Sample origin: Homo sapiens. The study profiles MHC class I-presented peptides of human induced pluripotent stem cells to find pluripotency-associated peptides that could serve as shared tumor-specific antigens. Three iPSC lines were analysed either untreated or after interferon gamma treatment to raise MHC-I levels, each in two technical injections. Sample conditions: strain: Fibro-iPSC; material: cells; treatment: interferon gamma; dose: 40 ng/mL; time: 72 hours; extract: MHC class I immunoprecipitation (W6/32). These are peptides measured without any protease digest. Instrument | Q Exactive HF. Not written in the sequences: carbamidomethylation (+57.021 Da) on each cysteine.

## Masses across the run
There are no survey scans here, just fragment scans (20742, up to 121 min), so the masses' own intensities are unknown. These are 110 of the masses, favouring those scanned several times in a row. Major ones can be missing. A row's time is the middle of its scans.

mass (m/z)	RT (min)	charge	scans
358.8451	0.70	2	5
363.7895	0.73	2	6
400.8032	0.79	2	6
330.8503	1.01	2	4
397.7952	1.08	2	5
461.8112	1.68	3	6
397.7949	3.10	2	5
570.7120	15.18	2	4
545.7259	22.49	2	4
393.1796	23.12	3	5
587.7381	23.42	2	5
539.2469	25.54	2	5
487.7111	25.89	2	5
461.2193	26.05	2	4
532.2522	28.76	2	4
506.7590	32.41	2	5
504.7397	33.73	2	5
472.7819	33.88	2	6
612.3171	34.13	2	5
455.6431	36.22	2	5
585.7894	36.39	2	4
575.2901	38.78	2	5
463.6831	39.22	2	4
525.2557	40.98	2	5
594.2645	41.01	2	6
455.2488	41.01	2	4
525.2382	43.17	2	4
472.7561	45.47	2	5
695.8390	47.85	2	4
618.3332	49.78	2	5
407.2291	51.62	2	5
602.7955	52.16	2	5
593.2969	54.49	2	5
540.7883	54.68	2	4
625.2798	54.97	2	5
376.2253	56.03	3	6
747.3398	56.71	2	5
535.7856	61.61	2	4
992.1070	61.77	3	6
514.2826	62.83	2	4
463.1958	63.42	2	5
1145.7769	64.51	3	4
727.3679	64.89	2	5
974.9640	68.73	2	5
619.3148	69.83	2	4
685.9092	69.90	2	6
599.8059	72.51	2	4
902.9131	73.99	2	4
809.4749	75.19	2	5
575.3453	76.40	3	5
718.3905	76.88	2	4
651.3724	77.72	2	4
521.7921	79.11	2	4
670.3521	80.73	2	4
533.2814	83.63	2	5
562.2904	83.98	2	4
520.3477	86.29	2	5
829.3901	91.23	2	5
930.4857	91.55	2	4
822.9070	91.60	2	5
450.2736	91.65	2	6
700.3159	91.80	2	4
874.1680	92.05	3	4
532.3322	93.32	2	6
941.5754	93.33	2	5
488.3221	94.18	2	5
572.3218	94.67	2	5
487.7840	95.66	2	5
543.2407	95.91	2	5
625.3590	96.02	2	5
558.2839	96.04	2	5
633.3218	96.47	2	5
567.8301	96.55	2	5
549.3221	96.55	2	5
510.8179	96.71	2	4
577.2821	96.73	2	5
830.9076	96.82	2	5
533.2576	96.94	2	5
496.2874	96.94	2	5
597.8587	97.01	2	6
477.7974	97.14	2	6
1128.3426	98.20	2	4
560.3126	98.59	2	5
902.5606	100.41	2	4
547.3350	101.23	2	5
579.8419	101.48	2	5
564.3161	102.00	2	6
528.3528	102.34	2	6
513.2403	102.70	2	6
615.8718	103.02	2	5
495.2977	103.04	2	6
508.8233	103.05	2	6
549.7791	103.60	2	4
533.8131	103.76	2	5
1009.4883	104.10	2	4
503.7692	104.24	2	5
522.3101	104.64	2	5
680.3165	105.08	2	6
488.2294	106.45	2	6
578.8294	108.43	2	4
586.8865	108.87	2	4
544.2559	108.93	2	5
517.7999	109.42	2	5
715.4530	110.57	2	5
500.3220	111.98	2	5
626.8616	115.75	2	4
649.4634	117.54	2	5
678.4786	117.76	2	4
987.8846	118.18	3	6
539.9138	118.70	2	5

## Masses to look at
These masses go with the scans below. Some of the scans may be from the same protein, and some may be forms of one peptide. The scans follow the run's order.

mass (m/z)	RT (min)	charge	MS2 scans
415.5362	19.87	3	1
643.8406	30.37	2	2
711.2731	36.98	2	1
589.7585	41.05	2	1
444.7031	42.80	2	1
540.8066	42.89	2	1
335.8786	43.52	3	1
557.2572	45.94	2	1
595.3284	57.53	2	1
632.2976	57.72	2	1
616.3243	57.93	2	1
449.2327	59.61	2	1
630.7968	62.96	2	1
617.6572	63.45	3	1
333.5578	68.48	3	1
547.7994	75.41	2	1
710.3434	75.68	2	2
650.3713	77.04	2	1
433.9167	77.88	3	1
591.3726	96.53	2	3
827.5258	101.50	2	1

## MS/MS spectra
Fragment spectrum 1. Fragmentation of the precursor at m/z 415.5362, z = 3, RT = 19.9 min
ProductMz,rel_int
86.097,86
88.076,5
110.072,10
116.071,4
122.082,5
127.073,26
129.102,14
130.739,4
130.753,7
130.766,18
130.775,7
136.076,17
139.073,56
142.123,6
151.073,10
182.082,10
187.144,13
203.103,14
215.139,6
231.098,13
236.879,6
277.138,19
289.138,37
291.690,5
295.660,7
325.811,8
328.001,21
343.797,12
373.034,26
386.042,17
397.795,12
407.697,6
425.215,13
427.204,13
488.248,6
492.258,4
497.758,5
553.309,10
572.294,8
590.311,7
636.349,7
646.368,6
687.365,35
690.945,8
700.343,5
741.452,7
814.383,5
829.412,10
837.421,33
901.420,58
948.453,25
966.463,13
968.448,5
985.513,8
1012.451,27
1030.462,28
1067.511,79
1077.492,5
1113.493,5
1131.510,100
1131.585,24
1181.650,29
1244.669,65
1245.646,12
Peptide: ITESNM(+15.99)KSRY (prob. 99%)
From: Wee1-like protein kinase (WEE1, P30291)
What each peak is: 1131.510 is y(9) | 86.097 is Imm-L/I | 1067.511 is y(9)-CH4SO | 901.420 is y(7) | 837.421 is y(7)-CH4SO | 1030.462 is y(8) | 1012.451 is y(8)-H2O | 136.076 is Imm-Y | 425.215 is y(3) | 966.463 is y(8)-CH4SO | 187.144 is a(2) | 182.082 is y(1) | 553.309 is y(4) | 636.349 is y(5)-CH4SO | 215.139 is b(2) | 407.697 is y(6)^2+ | 1113.493 is y(9)-H2O | 700.343 is y(5) | 814.383 is y(6)

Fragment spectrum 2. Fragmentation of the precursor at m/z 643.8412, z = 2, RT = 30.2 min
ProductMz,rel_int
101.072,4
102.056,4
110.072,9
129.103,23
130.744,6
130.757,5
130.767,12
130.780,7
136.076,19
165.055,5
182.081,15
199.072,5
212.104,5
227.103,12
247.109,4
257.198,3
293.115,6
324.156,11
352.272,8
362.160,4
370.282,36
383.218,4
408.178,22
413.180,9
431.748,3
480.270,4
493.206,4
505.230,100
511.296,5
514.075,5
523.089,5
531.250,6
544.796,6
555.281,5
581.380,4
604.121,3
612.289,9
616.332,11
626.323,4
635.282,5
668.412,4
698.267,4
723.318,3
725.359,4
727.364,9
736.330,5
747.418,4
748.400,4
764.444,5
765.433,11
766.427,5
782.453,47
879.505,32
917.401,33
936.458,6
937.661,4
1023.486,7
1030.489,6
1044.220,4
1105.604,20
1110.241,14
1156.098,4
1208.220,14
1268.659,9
Peptide: KKIPNSNPPEY (prob. 99%)
From: Melanoma-associated antigen D4 (MAGED4, Q96JG8)
What each peak is: 505.230 is y(4) | 782.453 is b(7) | 370.282 is b(3) | 917.401 is y(8) | 879.505 is b(8) | 408.178 is y(3) | 1105.604 is b(10) | 136.076 is Imm-Y | 182.081 is y(1) | 227.103 is internal PE | 324.156 is internal PPE | 765.433 is b(7)-NH3 | 413.180 is internal PNSN | 352.272 is b(3)-H2O | 544.796 is b(10)-NH3^2+ | 1030.489 is y(9) | 293.115 is y(2)-H2O | 212.104 is internal PN | 764.444 is b(7)-H2O | 102.056 is Imm-E | 668.412 is b(6) | 480.270 is b(9)-NH3^2+ | 383.218 is b(7)-NH3^2+ | 581.380 is b(5) | 257.198 is b(2) | 431.748 is b(8)-NH3^2+

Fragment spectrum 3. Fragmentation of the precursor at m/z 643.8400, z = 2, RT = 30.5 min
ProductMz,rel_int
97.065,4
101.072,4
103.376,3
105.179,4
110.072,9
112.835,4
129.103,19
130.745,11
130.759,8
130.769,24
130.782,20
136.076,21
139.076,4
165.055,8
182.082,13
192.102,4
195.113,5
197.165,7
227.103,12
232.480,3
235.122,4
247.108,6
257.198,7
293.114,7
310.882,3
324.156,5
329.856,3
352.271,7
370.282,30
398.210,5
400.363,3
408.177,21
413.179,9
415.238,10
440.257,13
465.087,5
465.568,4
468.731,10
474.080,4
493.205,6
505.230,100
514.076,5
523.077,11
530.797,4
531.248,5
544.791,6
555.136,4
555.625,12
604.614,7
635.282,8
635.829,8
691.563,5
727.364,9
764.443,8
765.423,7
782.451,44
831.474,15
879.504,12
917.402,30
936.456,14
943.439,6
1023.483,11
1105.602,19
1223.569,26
The same precursor as scan 2 and at about the same time. The peaks in common include that scan's b(3), b(7), b(8), b(10), y(1), y(3), y(4) and y(8).
Peptide: KKIPNSNPPEY (prob. 99%)
From: Melanoma-associated antigen D4 (MAGED4, Q96JG8)
What each peak is: 505.230 is y(4) | 782.451 is b(7) | 370.282 is b(3) | 917.402 is y(8) | 136.076 is Imm-Y | 408.177 is y(3) | 1105.602 is b(10) | 440.257 is b(8)^2+ | 182.082 is y(1) | 879.504 is b(8) | 227.103 is internal PE | 413.179 is internal PNSN | 764.443 is b(7)-H2O | 293.114 is y(2)-H2O | 257.198 is b(2) | 352.271 is b(3)-H2O | 765.423 is b(7)-NH3 | 544.791 is b(10)-NH3^2+ | 324.156 is internal PPE | 195.113 is internal PP

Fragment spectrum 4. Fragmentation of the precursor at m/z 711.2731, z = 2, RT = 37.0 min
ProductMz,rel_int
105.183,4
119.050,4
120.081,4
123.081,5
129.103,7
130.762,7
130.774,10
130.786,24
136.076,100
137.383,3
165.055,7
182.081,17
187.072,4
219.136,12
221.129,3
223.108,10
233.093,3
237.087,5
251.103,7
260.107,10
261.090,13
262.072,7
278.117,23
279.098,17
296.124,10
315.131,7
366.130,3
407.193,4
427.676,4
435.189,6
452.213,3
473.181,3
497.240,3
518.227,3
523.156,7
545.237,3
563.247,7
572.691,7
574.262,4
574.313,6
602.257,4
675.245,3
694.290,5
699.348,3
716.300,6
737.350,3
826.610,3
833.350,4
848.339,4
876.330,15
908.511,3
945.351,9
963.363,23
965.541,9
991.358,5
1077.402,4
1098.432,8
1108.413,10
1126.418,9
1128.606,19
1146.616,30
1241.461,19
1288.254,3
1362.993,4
Peptide: YSDVHNCSYNY (prob. 99%)
From: AN1-type zinc finger protein 6 (ZFAND6, Q6FIF0)
What each peak is: 136.076 is Imm-Y | 963.363 is b(8) | 1241.461 is y(10)-NH3 | 182.081 is y(1) | 279.098 is y(2)-NH3 | 876.330 is b(7) | 1108.413 is b(9)-H2O | 223.108 is a(2) | 296.124 is y(2) | 945.351 is b(8)-H2O | 1126.418 is b(9) | 1098.432 is a(9) | 251.103 is b(2) | 716.300 is b(6) | 574.262 is a(5) | 602.257 is b(5) | 848.339 is a(7) | 473.181 is b(8)-H2O^2+ | 233.093 is b(2)-H2O | 366.130 is b(3)

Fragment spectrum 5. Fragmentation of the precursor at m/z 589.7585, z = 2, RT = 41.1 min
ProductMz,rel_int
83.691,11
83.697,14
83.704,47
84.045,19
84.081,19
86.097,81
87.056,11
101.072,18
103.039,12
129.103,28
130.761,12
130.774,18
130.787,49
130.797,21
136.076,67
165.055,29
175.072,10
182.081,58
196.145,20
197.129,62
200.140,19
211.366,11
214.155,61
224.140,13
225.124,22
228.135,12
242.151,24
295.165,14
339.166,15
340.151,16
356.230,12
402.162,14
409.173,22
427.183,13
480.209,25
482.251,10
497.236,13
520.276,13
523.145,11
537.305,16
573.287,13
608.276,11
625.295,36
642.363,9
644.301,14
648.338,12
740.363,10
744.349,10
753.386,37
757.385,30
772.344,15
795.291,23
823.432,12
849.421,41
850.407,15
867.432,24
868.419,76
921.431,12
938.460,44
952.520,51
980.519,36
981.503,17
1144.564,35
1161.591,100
Peptide: no peptide assigned

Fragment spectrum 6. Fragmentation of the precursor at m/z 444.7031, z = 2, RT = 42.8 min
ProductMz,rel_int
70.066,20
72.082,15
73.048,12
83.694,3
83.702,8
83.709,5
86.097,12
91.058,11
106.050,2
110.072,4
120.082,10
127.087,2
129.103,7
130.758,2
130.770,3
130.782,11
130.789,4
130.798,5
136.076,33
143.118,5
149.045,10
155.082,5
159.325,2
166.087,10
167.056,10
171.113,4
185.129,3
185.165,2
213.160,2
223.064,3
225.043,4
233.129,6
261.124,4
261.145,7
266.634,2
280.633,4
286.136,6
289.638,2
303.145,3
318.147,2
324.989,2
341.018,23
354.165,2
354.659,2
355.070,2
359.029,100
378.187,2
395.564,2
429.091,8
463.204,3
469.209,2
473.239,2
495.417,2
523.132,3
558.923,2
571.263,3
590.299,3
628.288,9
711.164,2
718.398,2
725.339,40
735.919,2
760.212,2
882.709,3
Peptide: YPGPGNHF (prob. 98%)
From: G/T mismatch-specific thymine DNA glycosylase (TDG, Q13569)
What each peak is: 725.339 is y(7) | 136.076 is Imm-Y | 70.066 is Imm-P | 166.087 is y(1) | 120.082 is Imm-F | 628.288 is y(6) | 286.136 is y(5)^2+ | 233.129 is a(2) | 261.124 is b(2) | 110.072 is Imm-H | 571.263 is y(5) | 303.145 is y(2) | 318.147 is b(3) | 354.659 is y(7)-NH3^2+

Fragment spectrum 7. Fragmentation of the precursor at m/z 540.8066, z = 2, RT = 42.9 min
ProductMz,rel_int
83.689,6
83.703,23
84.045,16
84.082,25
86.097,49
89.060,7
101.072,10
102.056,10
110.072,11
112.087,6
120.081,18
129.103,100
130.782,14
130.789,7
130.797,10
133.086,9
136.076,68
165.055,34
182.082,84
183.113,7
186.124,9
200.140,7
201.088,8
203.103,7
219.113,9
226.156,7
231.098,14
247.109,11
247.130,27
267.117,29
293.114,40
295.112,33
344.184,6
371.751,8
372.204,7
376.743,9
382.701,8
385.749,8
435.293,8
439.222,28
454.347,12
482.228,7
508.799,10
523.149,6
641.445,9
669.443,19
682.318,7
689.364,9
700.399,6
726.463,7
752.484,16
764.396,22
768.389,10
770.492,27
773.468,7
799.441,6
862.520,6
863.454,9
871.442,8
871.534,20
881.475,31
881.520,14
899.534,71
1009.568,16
Peptide: AKIRSLTEY (prob. 99%)
From: Kinesin heavy chain isoform 5A (KIF5A, Q12840)
What each peak is: 182.082 is y(1) | 899.534 is b(8) | 136.076 is Imm-Y | 86.097 is Imm-L/I | 293.114 is y(2)-H2O | 881.475 is y(7) | 770.492 is b(7) | 84.082 is Imm-K-NH3 | 871.534 is a(8) | 669.443 is b(6) | 1009.568 is y(8) | 84.045 is Imm-E-H2O | 752.484 is b(7)-H2O | 881.520 is b(8)-H2O | 231.098 is internal TE | 768.389 is y(6) | 102.056 is Imm-E | 641.445 is a(6) | 376.743 is b(7)-H2O^2+ | 385.749 is b(7)^2+ | 203.103 is internal TE-CO | 183.113 is b(2)-NH3 | 200.140 is b(2) | 344.184 is internal LTE | 112.087 is Imm-R-NH3

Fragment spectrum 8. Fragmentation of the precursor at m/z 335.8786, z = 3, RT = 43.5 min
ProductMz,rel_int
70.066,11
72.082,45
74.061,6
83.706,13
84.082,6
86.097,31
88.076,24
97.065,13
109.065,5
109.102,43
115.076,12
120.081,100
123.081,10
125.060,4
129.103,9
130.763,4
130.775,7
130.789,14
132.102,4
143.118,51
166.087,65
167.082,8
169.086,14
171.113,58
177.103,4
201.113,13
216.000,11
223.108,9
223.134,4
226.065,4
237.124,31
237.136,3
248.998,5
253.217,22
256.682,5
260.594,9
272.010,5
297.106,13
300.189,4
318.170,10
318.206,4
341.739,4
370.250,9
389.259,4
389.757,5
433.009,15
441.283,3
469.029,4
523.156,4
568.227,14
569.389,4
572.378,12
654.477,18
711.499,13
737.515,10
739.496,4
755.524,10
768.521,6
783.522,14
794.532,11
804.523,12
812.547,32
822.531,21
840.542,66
Peptide: RKKVGLTGF (prob. 99%)
From: AN1-type zinc finger protein 6 (ZFAND6, Q6FIF0) (or a close relative)
What each peak is: 120.081 is Imm-F | 840.542 is b(8) | 166.087 is y(1) | 72.082 is Imm-V | 812.547 is a(8) | 86.097 is Imm-L/I | 822.531 is b(8)-H2O | 783.522 is b(7) | 755.524 is a(7) | 223.108 is y(2) | 74.061 is Imm-T | 84.082 is Imm-K-NH3 | 341.739 is b(6)^2+ | 569.389 is b(5)

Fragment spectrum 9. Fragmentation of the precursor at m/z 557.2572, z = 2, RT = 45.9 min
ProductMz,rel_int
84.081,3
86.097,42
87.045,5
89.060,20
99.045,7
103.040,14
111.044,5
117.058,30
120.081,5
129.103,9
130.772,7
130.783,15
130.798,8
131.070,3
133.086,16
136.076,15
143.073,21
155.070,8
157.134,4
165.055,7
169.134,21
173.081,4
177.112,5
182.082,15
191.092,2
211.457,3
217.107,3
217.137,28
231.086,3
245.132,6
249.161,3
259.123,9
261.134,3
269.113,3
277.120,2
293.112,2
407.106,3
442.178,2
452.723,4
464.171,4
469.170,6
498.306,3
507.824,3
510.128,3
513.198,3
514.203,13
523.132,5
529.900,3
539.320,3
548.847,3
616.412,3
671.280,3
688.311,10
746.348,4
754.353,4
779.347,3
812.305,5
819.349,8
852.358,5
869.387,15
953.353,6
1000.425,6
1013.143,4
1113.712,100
Peptide: IMDCKGNLY (prob. 99%)
From: Protein RCC2 (RCC2, Q9P258)
What each peak is: 86.097 is Imm-L/I | 217.137 is a(2) | 869.387 is y(7) | 136.076 is Imm-Y | 182.082 is y(1) | 819.349 is b(7) | 245.132 is b(2) | 1000.425 is y(8) | 852.358 is y(7)-NH3 | 754.353 is y(6) | 407.106 is internal MDC | 84.081 is Imm-K-NH3

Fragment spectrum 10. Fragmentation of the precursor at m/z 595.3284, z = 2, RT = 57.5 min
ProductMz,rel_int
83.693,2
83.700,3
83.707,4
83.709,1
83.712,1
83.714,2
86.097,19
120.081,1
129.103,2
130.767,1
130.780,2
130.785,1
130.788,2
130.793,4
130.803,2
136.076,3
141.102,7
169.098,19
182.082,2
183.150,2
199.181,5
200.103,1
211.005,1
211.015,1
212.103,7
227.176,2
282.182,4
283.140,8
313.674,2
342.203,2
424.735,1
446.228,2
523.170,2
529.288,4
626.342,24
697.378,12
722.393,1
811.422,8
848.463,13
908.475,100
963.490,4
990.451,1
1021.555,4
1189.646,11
Peptide: APIPNAPPARW (prob. 99%)
From: Cell division cycle protein 20 homolog (CDC20, Q12834)
What each peak is: 908.475 is y(8) | 626.342 is y(5) | 169.098 is b(2) | 86.097 is Imm-L/I | 697.378 is y(6) | 1189.646 is precursor | 811.422 is y(7) | 283.140 is internal PNA | 141.102 is a(2) | 212.103 is internal PN | 282.182 is b(3) | 529.288 is y(4) | 1021.555 is y(9) | 446.228 is y(8)-NH3^2+ | 313.674 is y(5)^2+

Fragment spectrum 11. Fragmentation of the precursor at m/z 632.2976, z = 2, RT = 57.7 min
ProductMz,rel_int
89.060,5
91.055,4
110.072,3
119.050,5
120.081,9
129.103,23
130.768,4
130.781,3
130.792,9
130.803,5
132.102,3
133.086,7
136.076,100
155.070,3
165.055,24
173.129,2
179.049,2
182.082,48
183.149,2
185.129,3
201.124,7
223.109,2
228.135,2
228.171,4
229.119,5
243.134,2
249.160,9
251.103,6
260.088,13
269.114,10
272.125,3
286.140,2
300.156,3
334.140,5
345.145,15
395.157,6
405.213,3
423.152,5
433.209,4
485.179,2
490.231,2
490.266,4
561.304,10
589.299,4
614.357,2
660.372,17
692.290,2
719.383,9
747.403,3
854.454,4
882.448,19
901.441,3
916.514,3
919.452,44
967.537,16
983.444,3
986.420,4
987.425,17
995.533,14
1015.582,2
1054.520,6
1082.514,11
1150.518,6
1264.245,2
Peptide: VKFDAVSGDYY (prob. 99%)
From: Putative lipid scramblase CLPTM1 (CLPTM1, O96005)
What each peak is: 136.076 is Imm-Y | 182.082 is y(1) | 919.452 is b(9) | 660.372 is b(6) | 345.145 is y(2) | 260.088 is internal SGD | 1082.514 is b(10) | 561.304 is b(5) | 120.081 is Imm-F | 1054.520 is a(10) | 334.140 is internal FDA | 423.152 is internal SGDY | 433.209 is internal FDAV | 490.266 is b(4) | 228.171 is b(2) | 901.441 is b(9)-H2O | 747.403 is b(7) | 286.140 is internal DAV

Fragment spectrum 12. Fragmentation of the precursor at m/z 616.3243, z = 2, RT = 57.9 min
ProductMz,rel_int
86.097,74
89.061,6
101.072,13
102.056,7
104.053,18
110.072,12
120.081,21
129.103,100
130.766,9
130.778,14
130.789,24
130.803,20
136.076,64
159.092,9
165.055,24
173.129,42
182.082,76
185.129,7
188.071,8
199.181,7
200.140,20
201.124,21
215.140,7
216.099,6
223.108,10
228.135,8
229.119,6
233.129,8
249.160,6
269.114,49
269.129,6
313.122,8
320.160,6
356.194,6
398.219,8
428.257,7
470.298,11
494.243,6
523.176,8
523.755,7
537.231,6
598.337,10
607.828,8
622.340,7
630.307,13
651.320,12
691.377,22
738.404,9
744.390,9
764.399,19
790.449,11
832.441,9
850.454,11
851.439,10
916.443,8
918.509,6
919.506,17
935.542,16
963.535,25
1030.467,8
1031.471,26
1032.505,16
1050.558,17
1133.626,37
Peptide: AKYMKDLISY (prob. 99%)
From: Rho GTPase-activating protein 45 (ARHGAP45, Q92619)
What each peak is: 182.082 is y(1) | 86.097 is Imm-L/I | 136.076 is Imm-Y | 269.114 is y(2) | 963.535 is b(8) | 200.140 is b(2) | 104.053 is Imm-M | 1050.558 is b(9) | 935.542 is a(8) | 1032.505 is y(8) | 470.298 is internal KDLI | 850.454 is b(7) | 851.439 is y(7)-H2O | 738.404 is y(6) | 832.441 is b(7)-H2O | 622.340 is b(5) | 494.243 is b(4)

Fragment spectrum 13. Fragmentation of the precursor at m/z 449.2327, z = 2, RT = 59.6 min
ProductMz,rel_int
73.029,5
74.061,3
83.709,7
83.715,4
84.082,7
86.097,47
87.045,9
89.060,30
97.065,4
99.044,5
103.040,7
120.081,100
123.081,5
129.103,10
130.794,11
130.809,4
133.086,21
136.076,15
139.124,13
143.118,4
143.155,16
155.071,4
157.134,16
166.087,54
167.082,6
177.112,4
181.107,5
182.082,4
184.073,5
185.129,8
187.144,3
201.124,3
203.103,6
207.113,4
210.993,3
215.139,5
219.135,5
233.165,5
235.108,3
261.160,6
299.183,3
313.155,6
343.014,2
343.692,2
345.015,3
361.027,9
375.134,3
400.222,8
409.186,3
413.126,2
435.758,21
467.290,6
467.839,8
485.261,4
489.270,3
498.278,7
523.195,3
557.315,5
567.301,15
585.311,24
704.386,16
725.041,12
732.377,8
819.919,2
Peptide: AARAGASFF (prob. 70%)
From: Melanoma-associated antigen D4 (MAGED4, Q96JG8), if the peptide is right
What each peak is: 120.081 is Imm-F | 166.087 is y(1) | 585.311 is b(7) | 704.386 is a(8) | 567.301 is b(7)-H2O | 732.377 is b(8) | 498.278 is b(6) | 313.155 is y(2) | 557.315 is a(7) | 299.183 is b(3)

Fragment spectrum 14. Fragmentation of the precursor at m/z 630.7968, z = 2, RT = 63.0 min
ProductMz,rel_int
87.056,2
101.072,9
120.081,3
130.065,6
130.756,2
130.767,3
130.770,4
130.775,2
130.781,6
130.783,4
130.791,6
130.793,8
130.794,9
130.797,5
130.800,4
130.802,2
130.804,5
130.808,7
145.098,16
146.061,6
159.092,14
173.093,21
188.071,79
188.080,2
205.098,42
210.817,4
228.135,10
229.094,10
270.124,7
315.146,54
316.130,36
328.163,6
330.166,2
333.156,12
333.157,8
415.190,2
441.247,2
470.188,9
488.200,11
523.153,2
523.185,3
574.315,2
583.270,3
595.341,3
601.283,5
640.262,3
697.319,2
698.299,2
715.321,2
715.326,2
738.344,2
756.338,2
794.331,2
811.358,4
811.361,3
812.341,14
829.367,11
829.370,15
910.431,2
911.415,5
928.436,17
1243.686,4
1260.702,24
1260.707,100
Peptide: TAEGEINNVQW (prob. 99%)
From: DDB1- and CUL4-associated factor 7 (DCAF7, P61962)
What each peak is: 315.146 is y(2)-H2O | 205.098 is y(1) | 316.130 is y(2)-NH3 | 173.093 is b(2) | 928.436 is b(9) | 145.098 is a(2) | 812.341 is b(8)-NH3 | 159.092 is Imm-W | 333.156 is y(2) | 488.200 is b(5) | 829.367 is b(8) | 101.072 is Imm-Q | 470.188 is b(5)-H2O | 328.163 is internal NNV | 601.283 is b(6) | 911.415 is b(9)-NH3 | 811.358 is b(8)-H2O | 583.270 is b(6)-H2O | 87.056 is Imm-N | 441.247 is internal INNV | 698.299 is b(7)-NH3 | 715.326 is b(7) | 697.319 is b(7)-H2O | 910.431 is b(9)-H2O

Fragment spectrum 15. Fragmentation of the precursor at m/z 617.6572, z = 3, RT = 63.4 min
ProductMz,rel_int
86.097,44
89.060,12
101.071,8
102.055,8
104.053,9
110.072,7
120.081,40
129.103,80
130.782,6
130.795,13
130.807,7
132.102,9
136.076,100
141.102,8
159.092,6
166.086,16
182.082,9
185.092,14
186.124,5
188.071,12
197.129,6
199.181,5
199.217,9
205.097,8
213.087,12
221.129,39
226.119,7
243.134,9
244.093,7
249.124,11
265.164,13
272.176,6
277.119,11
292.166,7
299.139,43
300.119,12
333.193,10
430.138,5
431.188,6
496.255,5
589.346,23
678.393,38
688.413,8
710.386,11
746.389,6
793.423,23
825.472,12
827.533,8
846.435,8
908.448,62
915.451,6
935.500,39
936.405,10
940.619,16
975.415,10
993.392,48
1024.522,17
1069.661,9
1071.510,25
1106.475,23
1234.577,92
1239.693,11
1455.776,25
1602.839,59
Peptide: TFFSETGAGKHVPRAVF (prob. 90%)
From: Tubulin alpha-1B chain (TUBA1B, P68363) (or a close relative)
What each peak is: 1602.839 is y(15) | 120.081 is Imm-F | 221.129 is a(2) | 1455.776 is y(14) | 589.346 is y(5) | 166.086 is y(1) | 825.472 is y(7) | 1239.693 is y(12) | 249.124 is b(2) | 688.413 is y(6) | 102.055 is Imm-E | 110.072 is Imm-H
Probable co-eluting peptide: DPSPQTIYKW [z=2] - 205.097 is y(1) | 213.087 is b(2) | 300.119 is b(3) | 333.193 is y(2) | 496.255 is y(3) | 710.386 is y(5) | 935.500 is y(7)

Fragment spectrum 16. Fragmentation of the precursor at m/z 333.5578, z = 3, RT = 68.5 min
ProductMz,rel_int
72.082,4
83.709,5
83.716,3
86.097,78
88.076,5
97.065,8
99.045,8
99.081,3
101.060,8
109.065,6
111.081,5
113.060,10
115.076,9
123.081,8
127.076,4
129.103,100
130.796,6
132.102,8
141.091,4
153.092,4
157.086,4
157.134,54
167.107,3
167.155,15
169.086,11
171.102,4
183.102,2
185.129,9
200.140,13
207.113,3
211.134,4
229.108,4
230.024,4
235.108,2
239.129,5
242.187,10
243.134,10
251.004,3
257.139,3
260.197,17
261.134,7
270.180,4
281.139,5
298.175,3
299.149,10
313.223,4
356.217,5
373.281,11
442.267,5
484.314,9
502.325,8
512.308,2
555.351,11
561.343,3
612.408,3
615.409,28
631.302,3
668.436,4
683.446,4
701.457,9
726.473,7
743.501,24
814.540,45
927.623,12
Peptide: ALAKIEIKL (prob. 98%)
From: Putative cytochrome b-c1 complex subunit Rieske-like protein 1 (UQCRFS1P1, P0C7P4) (or a close relative)
What each peak is: 86.097 is Imm-L/I | 157.134 is a(2) | 814.540 is y(7) | 615.409 is y(5) | 743.501 is y(6) | 260.197 is y(2) | 200.140 is internal AK | 927.623 is y(8) | 373.281 is y(3) | 242.187 is y(2)-H2O | 243.134 is internal IE | 484.314 is y(4)-H2O | 185.129 is b(2) | 502.325 is y(4) | 132.102 is y(1) | 726.473 is y(6)-NH3 | 356.217 is internal IEI | 442.267 is internal AKIE | 313.223 is internal LAK

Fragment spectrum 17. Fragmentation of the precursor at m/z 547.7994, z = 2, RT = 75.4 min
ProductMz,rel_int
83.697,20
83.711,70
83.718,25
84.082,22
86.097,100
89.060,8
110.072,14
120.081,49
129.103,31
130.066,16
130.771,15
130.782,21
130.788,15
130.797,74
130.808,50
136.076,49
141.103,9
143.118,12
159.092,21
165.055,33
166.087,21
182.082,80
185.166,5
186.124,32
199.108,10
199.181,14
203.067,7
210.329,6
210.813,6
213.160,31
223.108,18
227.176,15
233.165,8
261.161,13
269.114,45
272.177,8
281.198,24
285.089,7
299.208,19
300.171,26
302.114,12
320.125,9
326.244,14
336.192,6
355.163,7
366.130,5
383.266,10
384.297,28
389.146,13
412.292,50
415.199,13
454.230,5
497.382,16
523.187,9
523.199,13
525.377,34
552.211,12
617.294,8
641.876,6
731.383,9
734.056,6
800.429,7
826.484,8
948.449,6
Peptide: GKLIIWDSY (prob. 99%)
From: Guanine nucleotide-binding protein G(I)/G(S)/G(T) subunit beta-2 (GNB2, P62879) (or a close relative)
What each peak is: 86.097 is Imm-L/I | 182.082 is y(1) | 412.292 is b(4) | 136.076 is Imm-Y | 269.114 is y(2) | 525.377 is b(5) | 186.124 is b(2) | 384.297 is a(4) | 281.198 is b(3)-H2O | 84.082 is Imm-K-NH3 | 159.092 is Imm-W | 299.208 is b(3) | 497.382 is a(5) | 415.199 is internal IWD | 389.146 is internal WDS | 552.211 is y(4)-H2O | 826.484 is b(7) | 366.130 is y(3)-H2O

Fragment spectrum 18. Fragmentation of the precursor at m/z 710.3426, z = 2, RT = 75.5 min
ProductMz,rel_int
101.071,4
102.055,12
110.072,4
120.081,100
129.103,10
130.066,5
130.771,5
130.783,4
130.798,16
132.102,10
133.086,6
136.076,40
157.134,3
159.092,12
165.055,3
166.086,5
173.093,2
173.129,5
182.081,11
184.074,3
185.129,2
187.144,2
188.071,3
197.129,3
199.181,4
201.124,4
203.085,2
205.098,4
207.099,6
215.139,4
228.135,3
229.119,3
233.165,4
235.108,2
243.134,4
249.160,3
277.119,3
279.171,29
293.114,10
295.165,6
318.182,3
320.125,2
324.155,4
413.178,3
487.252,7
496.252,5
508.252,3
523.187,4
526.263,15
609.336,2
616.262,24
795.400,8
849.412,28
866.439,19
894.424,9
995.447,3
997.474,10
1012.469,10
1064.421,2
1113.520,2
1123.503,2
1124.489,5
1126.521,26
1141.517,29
Peptide: IPNSNPPEYEFL (prob. 90%)
From: Melanoma-associated antigen D4 (MAGED4, Q96JG8)
What each peak is: 120.081 is Imm-F | 136.076 is Imm-Y | 1141.517 is b(10) | 279.171 is y(2) | 849.412 is b(8) | 616.262 is internal PPEYE | 526.263 is b(5) | 102.055 is Imm-E | 293.114 is internal EY | 132.102 is y(1) | 1012.469 is b(9) | 894.424 is y(7) | 1124.489 is b(10)-NH3 | 324.155 is internal PPE | 413.178 is internal PNSN | 508.252 is b(5)-H2O | 995.447 is b(9)-NH3 | 277.119 is internal EF | 1123.503 is b(10)-H2O | 1113.520 is a(10)

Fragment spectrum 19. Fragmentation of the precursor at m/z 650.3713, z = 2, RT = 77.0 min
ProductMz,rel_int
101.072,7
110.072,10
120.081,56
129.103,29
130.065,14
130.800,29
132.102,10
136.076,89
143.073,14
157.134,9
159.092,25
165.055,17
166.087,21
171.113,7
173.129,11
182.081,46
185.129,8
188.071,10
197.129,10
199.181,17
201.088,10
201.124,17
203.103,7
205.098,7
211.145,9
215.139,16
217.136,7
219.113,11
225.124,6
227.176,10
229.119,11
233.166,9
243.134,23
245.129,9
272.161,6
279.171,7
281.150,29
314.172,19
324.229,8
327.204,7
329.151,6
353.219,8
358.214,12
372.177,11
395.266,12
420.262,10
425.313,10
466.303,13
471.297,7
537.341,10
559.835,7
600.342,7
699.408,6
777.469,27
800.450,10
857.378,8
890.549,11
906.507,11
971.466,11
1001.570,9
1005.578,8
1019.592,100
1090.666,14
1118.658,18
Peptide: KKYPFILEVY (prob. 99%)
From: Protein CEBPZOS (CEBPZOS, A8MTT3)
What each peak is: 1019.592 is b(8) | 136.076 is Imm-Y | 120.081 is Imm-F | 182.081 is y(1) | 281.150 is y(2) | 777.469 is b(6) | 1118.658 is b(9) | 1090.666 is a(9) | 358.214 is internal PFI | 890.549 is b(7) | 420.262 is b(3) | 600.342 is internal PFILE | 471.297 is internal PFIL | 559.835 is b(9)^2+ | 699.408 is internal PFILEV

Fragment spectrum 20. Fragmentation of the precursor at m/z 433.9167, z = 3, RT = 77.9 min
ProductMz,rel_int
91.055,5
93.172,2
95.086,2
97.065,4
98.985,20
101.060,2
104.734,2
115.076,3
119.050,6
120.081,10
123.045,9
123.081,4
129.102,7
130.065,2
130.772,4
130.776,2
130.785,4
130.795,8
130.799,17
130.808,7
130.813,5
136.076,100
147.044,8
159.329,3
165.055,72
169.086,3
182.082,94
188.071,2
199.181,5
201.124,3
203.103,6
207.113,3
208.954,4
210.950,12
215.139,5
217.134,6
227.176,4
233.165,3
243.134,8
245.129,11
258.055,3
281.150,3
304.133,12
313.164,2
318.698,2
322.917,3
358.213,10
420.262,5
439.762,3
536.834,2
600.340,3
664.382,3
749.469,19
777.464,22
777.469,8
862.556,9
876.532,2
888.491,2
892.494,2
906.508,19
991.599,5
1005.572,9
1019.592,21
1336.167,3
The same neutral mass as scan 19, in a different charge state. Recurring here: scan 19's b(3), b(6), b(8), y(1) and y(2).
Peptide: KKYPFILEVY (prob. 98%)
From: Protein CEBPZOS (CEBPZOS, A8MTT3)
What each peak is: 136.076 is Imm-Y | 182.082 is y(1) | 777.464 is b(6) | 1019.592 is b(8) | 749.469 is a(6) | 245.129 is internal PF | 120.081 is Imm-F | 358.213 is internal PFI | 243.134 is internal LE | 129.102 is b(2)^2+ | 217.134 is internal PF-CO | 199.181 is internal IL-CO | 215.139 is internal LE-CO | 991.599 is a(8) | 420.262 is b(3) | 227.176 is internal IL | 664.382 is b(5) | 281.150 is y(2) | 600.340 is internal PFILE

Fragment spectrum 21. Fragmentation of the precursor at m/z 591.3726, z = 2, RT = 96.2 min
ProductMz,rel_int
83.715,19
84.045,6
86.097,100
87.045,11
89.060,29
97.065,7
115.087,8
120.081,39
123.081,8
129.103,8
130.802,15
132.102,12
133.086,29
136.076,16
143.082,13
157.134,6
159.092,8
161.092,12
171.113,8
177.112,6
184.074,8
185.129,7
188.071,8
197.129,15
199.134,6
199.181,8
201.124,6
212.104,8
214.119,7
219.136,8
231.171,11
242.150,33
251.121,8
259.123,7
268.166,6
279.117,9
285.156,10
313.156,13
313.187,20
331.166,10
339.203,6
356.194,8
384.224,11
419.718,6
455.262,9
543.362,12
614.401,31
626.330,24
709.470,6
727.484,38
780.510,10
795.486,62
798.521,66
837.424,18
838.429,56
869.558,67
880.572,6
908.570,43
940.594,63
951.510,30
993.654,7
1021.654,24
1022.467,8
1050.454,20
Peptide: AAVAAALARLLAA (prob. 99%)
From: Signal peptide peptidase-like 2B (SPPL2B, Q8TCT7)
What each peak is: 86.097 is Imm-L/I | 869.558 is y(9) | 798.521 is y(8) | 940.594 is y(10) | 795.486 is b(9) | 908.570 is b(10) | 727.484 is y(7) | 242.150 is b(3) | 614.401 is y(6) | 1021.654 is b(11) | 313.187 is b(4) | 143.082 is b(2) | 543.362 is y(5) | 161.092 is y(2) | 384.224 is b(5) | 455.262 is b(6) | 171.113 is internal AV | 115.087 is a(2) | 993.654 is a(11) | 185.129 is internal AL | 214.119 is internal AAA | 880.572 is a(10) | 157.134 is internal AL-CO

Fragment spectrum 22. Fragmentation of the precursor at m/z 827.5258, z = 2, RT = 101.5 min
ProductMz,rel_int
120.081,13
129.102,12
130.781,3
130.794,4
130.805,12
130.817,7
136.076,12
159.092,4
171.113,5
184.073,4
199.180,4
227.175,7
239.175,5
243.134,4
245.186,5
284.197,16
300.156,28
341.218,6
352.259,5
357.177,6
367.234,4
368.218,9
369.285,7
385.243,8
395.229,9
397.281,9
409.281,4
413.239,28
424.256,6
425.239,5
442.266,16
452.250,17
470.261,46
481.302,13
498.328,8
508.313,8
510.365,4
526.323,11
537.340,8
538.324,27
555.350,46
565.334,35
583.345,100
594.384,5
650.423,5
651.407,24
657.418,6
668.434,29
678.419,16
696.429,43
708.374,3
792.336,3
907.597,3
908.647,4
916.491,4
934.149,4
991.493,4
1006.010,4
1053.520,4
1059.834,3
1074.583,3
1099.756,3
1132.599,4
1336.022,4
Peptide: KKIIRRLYLKWH (prob. 60%)
From: Sacsin (SACS, Q9NZJ4), if the peptide is right
What each peak is: 583.345 is y(4) | 136.076 is Imm-Y | 159.092 is Imm-W | 908.647 is b(7)

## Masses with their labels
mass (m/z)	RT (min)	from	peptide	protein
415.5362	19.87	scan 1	ITESNM(+15.99)KSRY	WEE1
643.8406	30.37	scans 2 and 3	KKIPNSNPPEY	MAGED4
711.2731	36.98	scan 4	YSDVHNCSYNY	ZFAND6
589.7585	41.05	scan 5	unlabelled	-
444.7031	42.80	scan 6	YPGPGNHF	TDG
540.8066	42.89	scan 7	AKIRSLTEY	KIF5A
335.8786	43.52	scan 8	RKKVGLTGF	ZFAND6 (or a close relative)
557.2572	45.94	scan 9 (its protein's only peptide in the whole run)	IMDCKGNLY	RCC2 (rests on one peptide)
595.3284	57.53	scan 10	APIPNAPPARW	CDC20
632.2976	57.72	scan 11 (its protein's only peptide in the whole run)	VKFDAVSGDYY	CLPTM1 (rests on one peptide)
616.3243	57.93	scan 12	AKYMKDLISY	ARHGAP45
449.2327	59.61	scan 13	AARAGASFF (uncertain)	MAGED4, if the peptide is right
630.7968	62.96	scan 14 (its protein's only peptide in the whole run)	TAEGEINNVQW	DCAF7 (rests on one peptide)
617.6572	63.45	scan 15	TFFSETGAGKHVPRAVF	TUBA1B (or a close relative)
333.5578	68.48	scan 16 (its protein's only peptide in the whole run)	ALAKIEIKL	UQCRFS1P1 (or a close relative) (rests on one peptide)
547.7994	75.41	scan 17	GKLIIWDSY	GNB2 (or a close relative)
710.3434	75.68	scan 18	IPNSNPPEYEFL	MAGED4
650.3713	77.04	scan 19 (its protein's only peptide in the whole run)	KKYPFILEVY	CEBPZOS (rests on one peptide)
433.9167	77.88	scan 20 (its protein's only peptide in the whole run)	KKYPFILEVY	CEBPZOS (rests on one peptide)
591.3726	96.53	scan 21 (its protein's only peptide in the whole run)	AAVAAALARLLAA	SPPL2B (rests on one peptide)
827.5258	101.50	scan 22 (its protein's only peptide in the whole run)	KKIIRRLYLKWH (uncertain)	SACS, if the peptide is right (rests on one peptide)

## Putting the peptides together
- Scans 2, 3 and 18: 2 peptides of Melanoma-associated antigen D4 (MAGED4, Q96JG8). These scans cover residues 562-575 of its 741 residues. Scan 13 may belong here too.
- Scans 4 and 8: 2 peptides of AN1-type zinc finger protein 6 (ZFAND6, Q6FIF0). These scans cover residues 153-161 and 175-185 of its 208 residues. 1 of the peptides could also come from a close relative.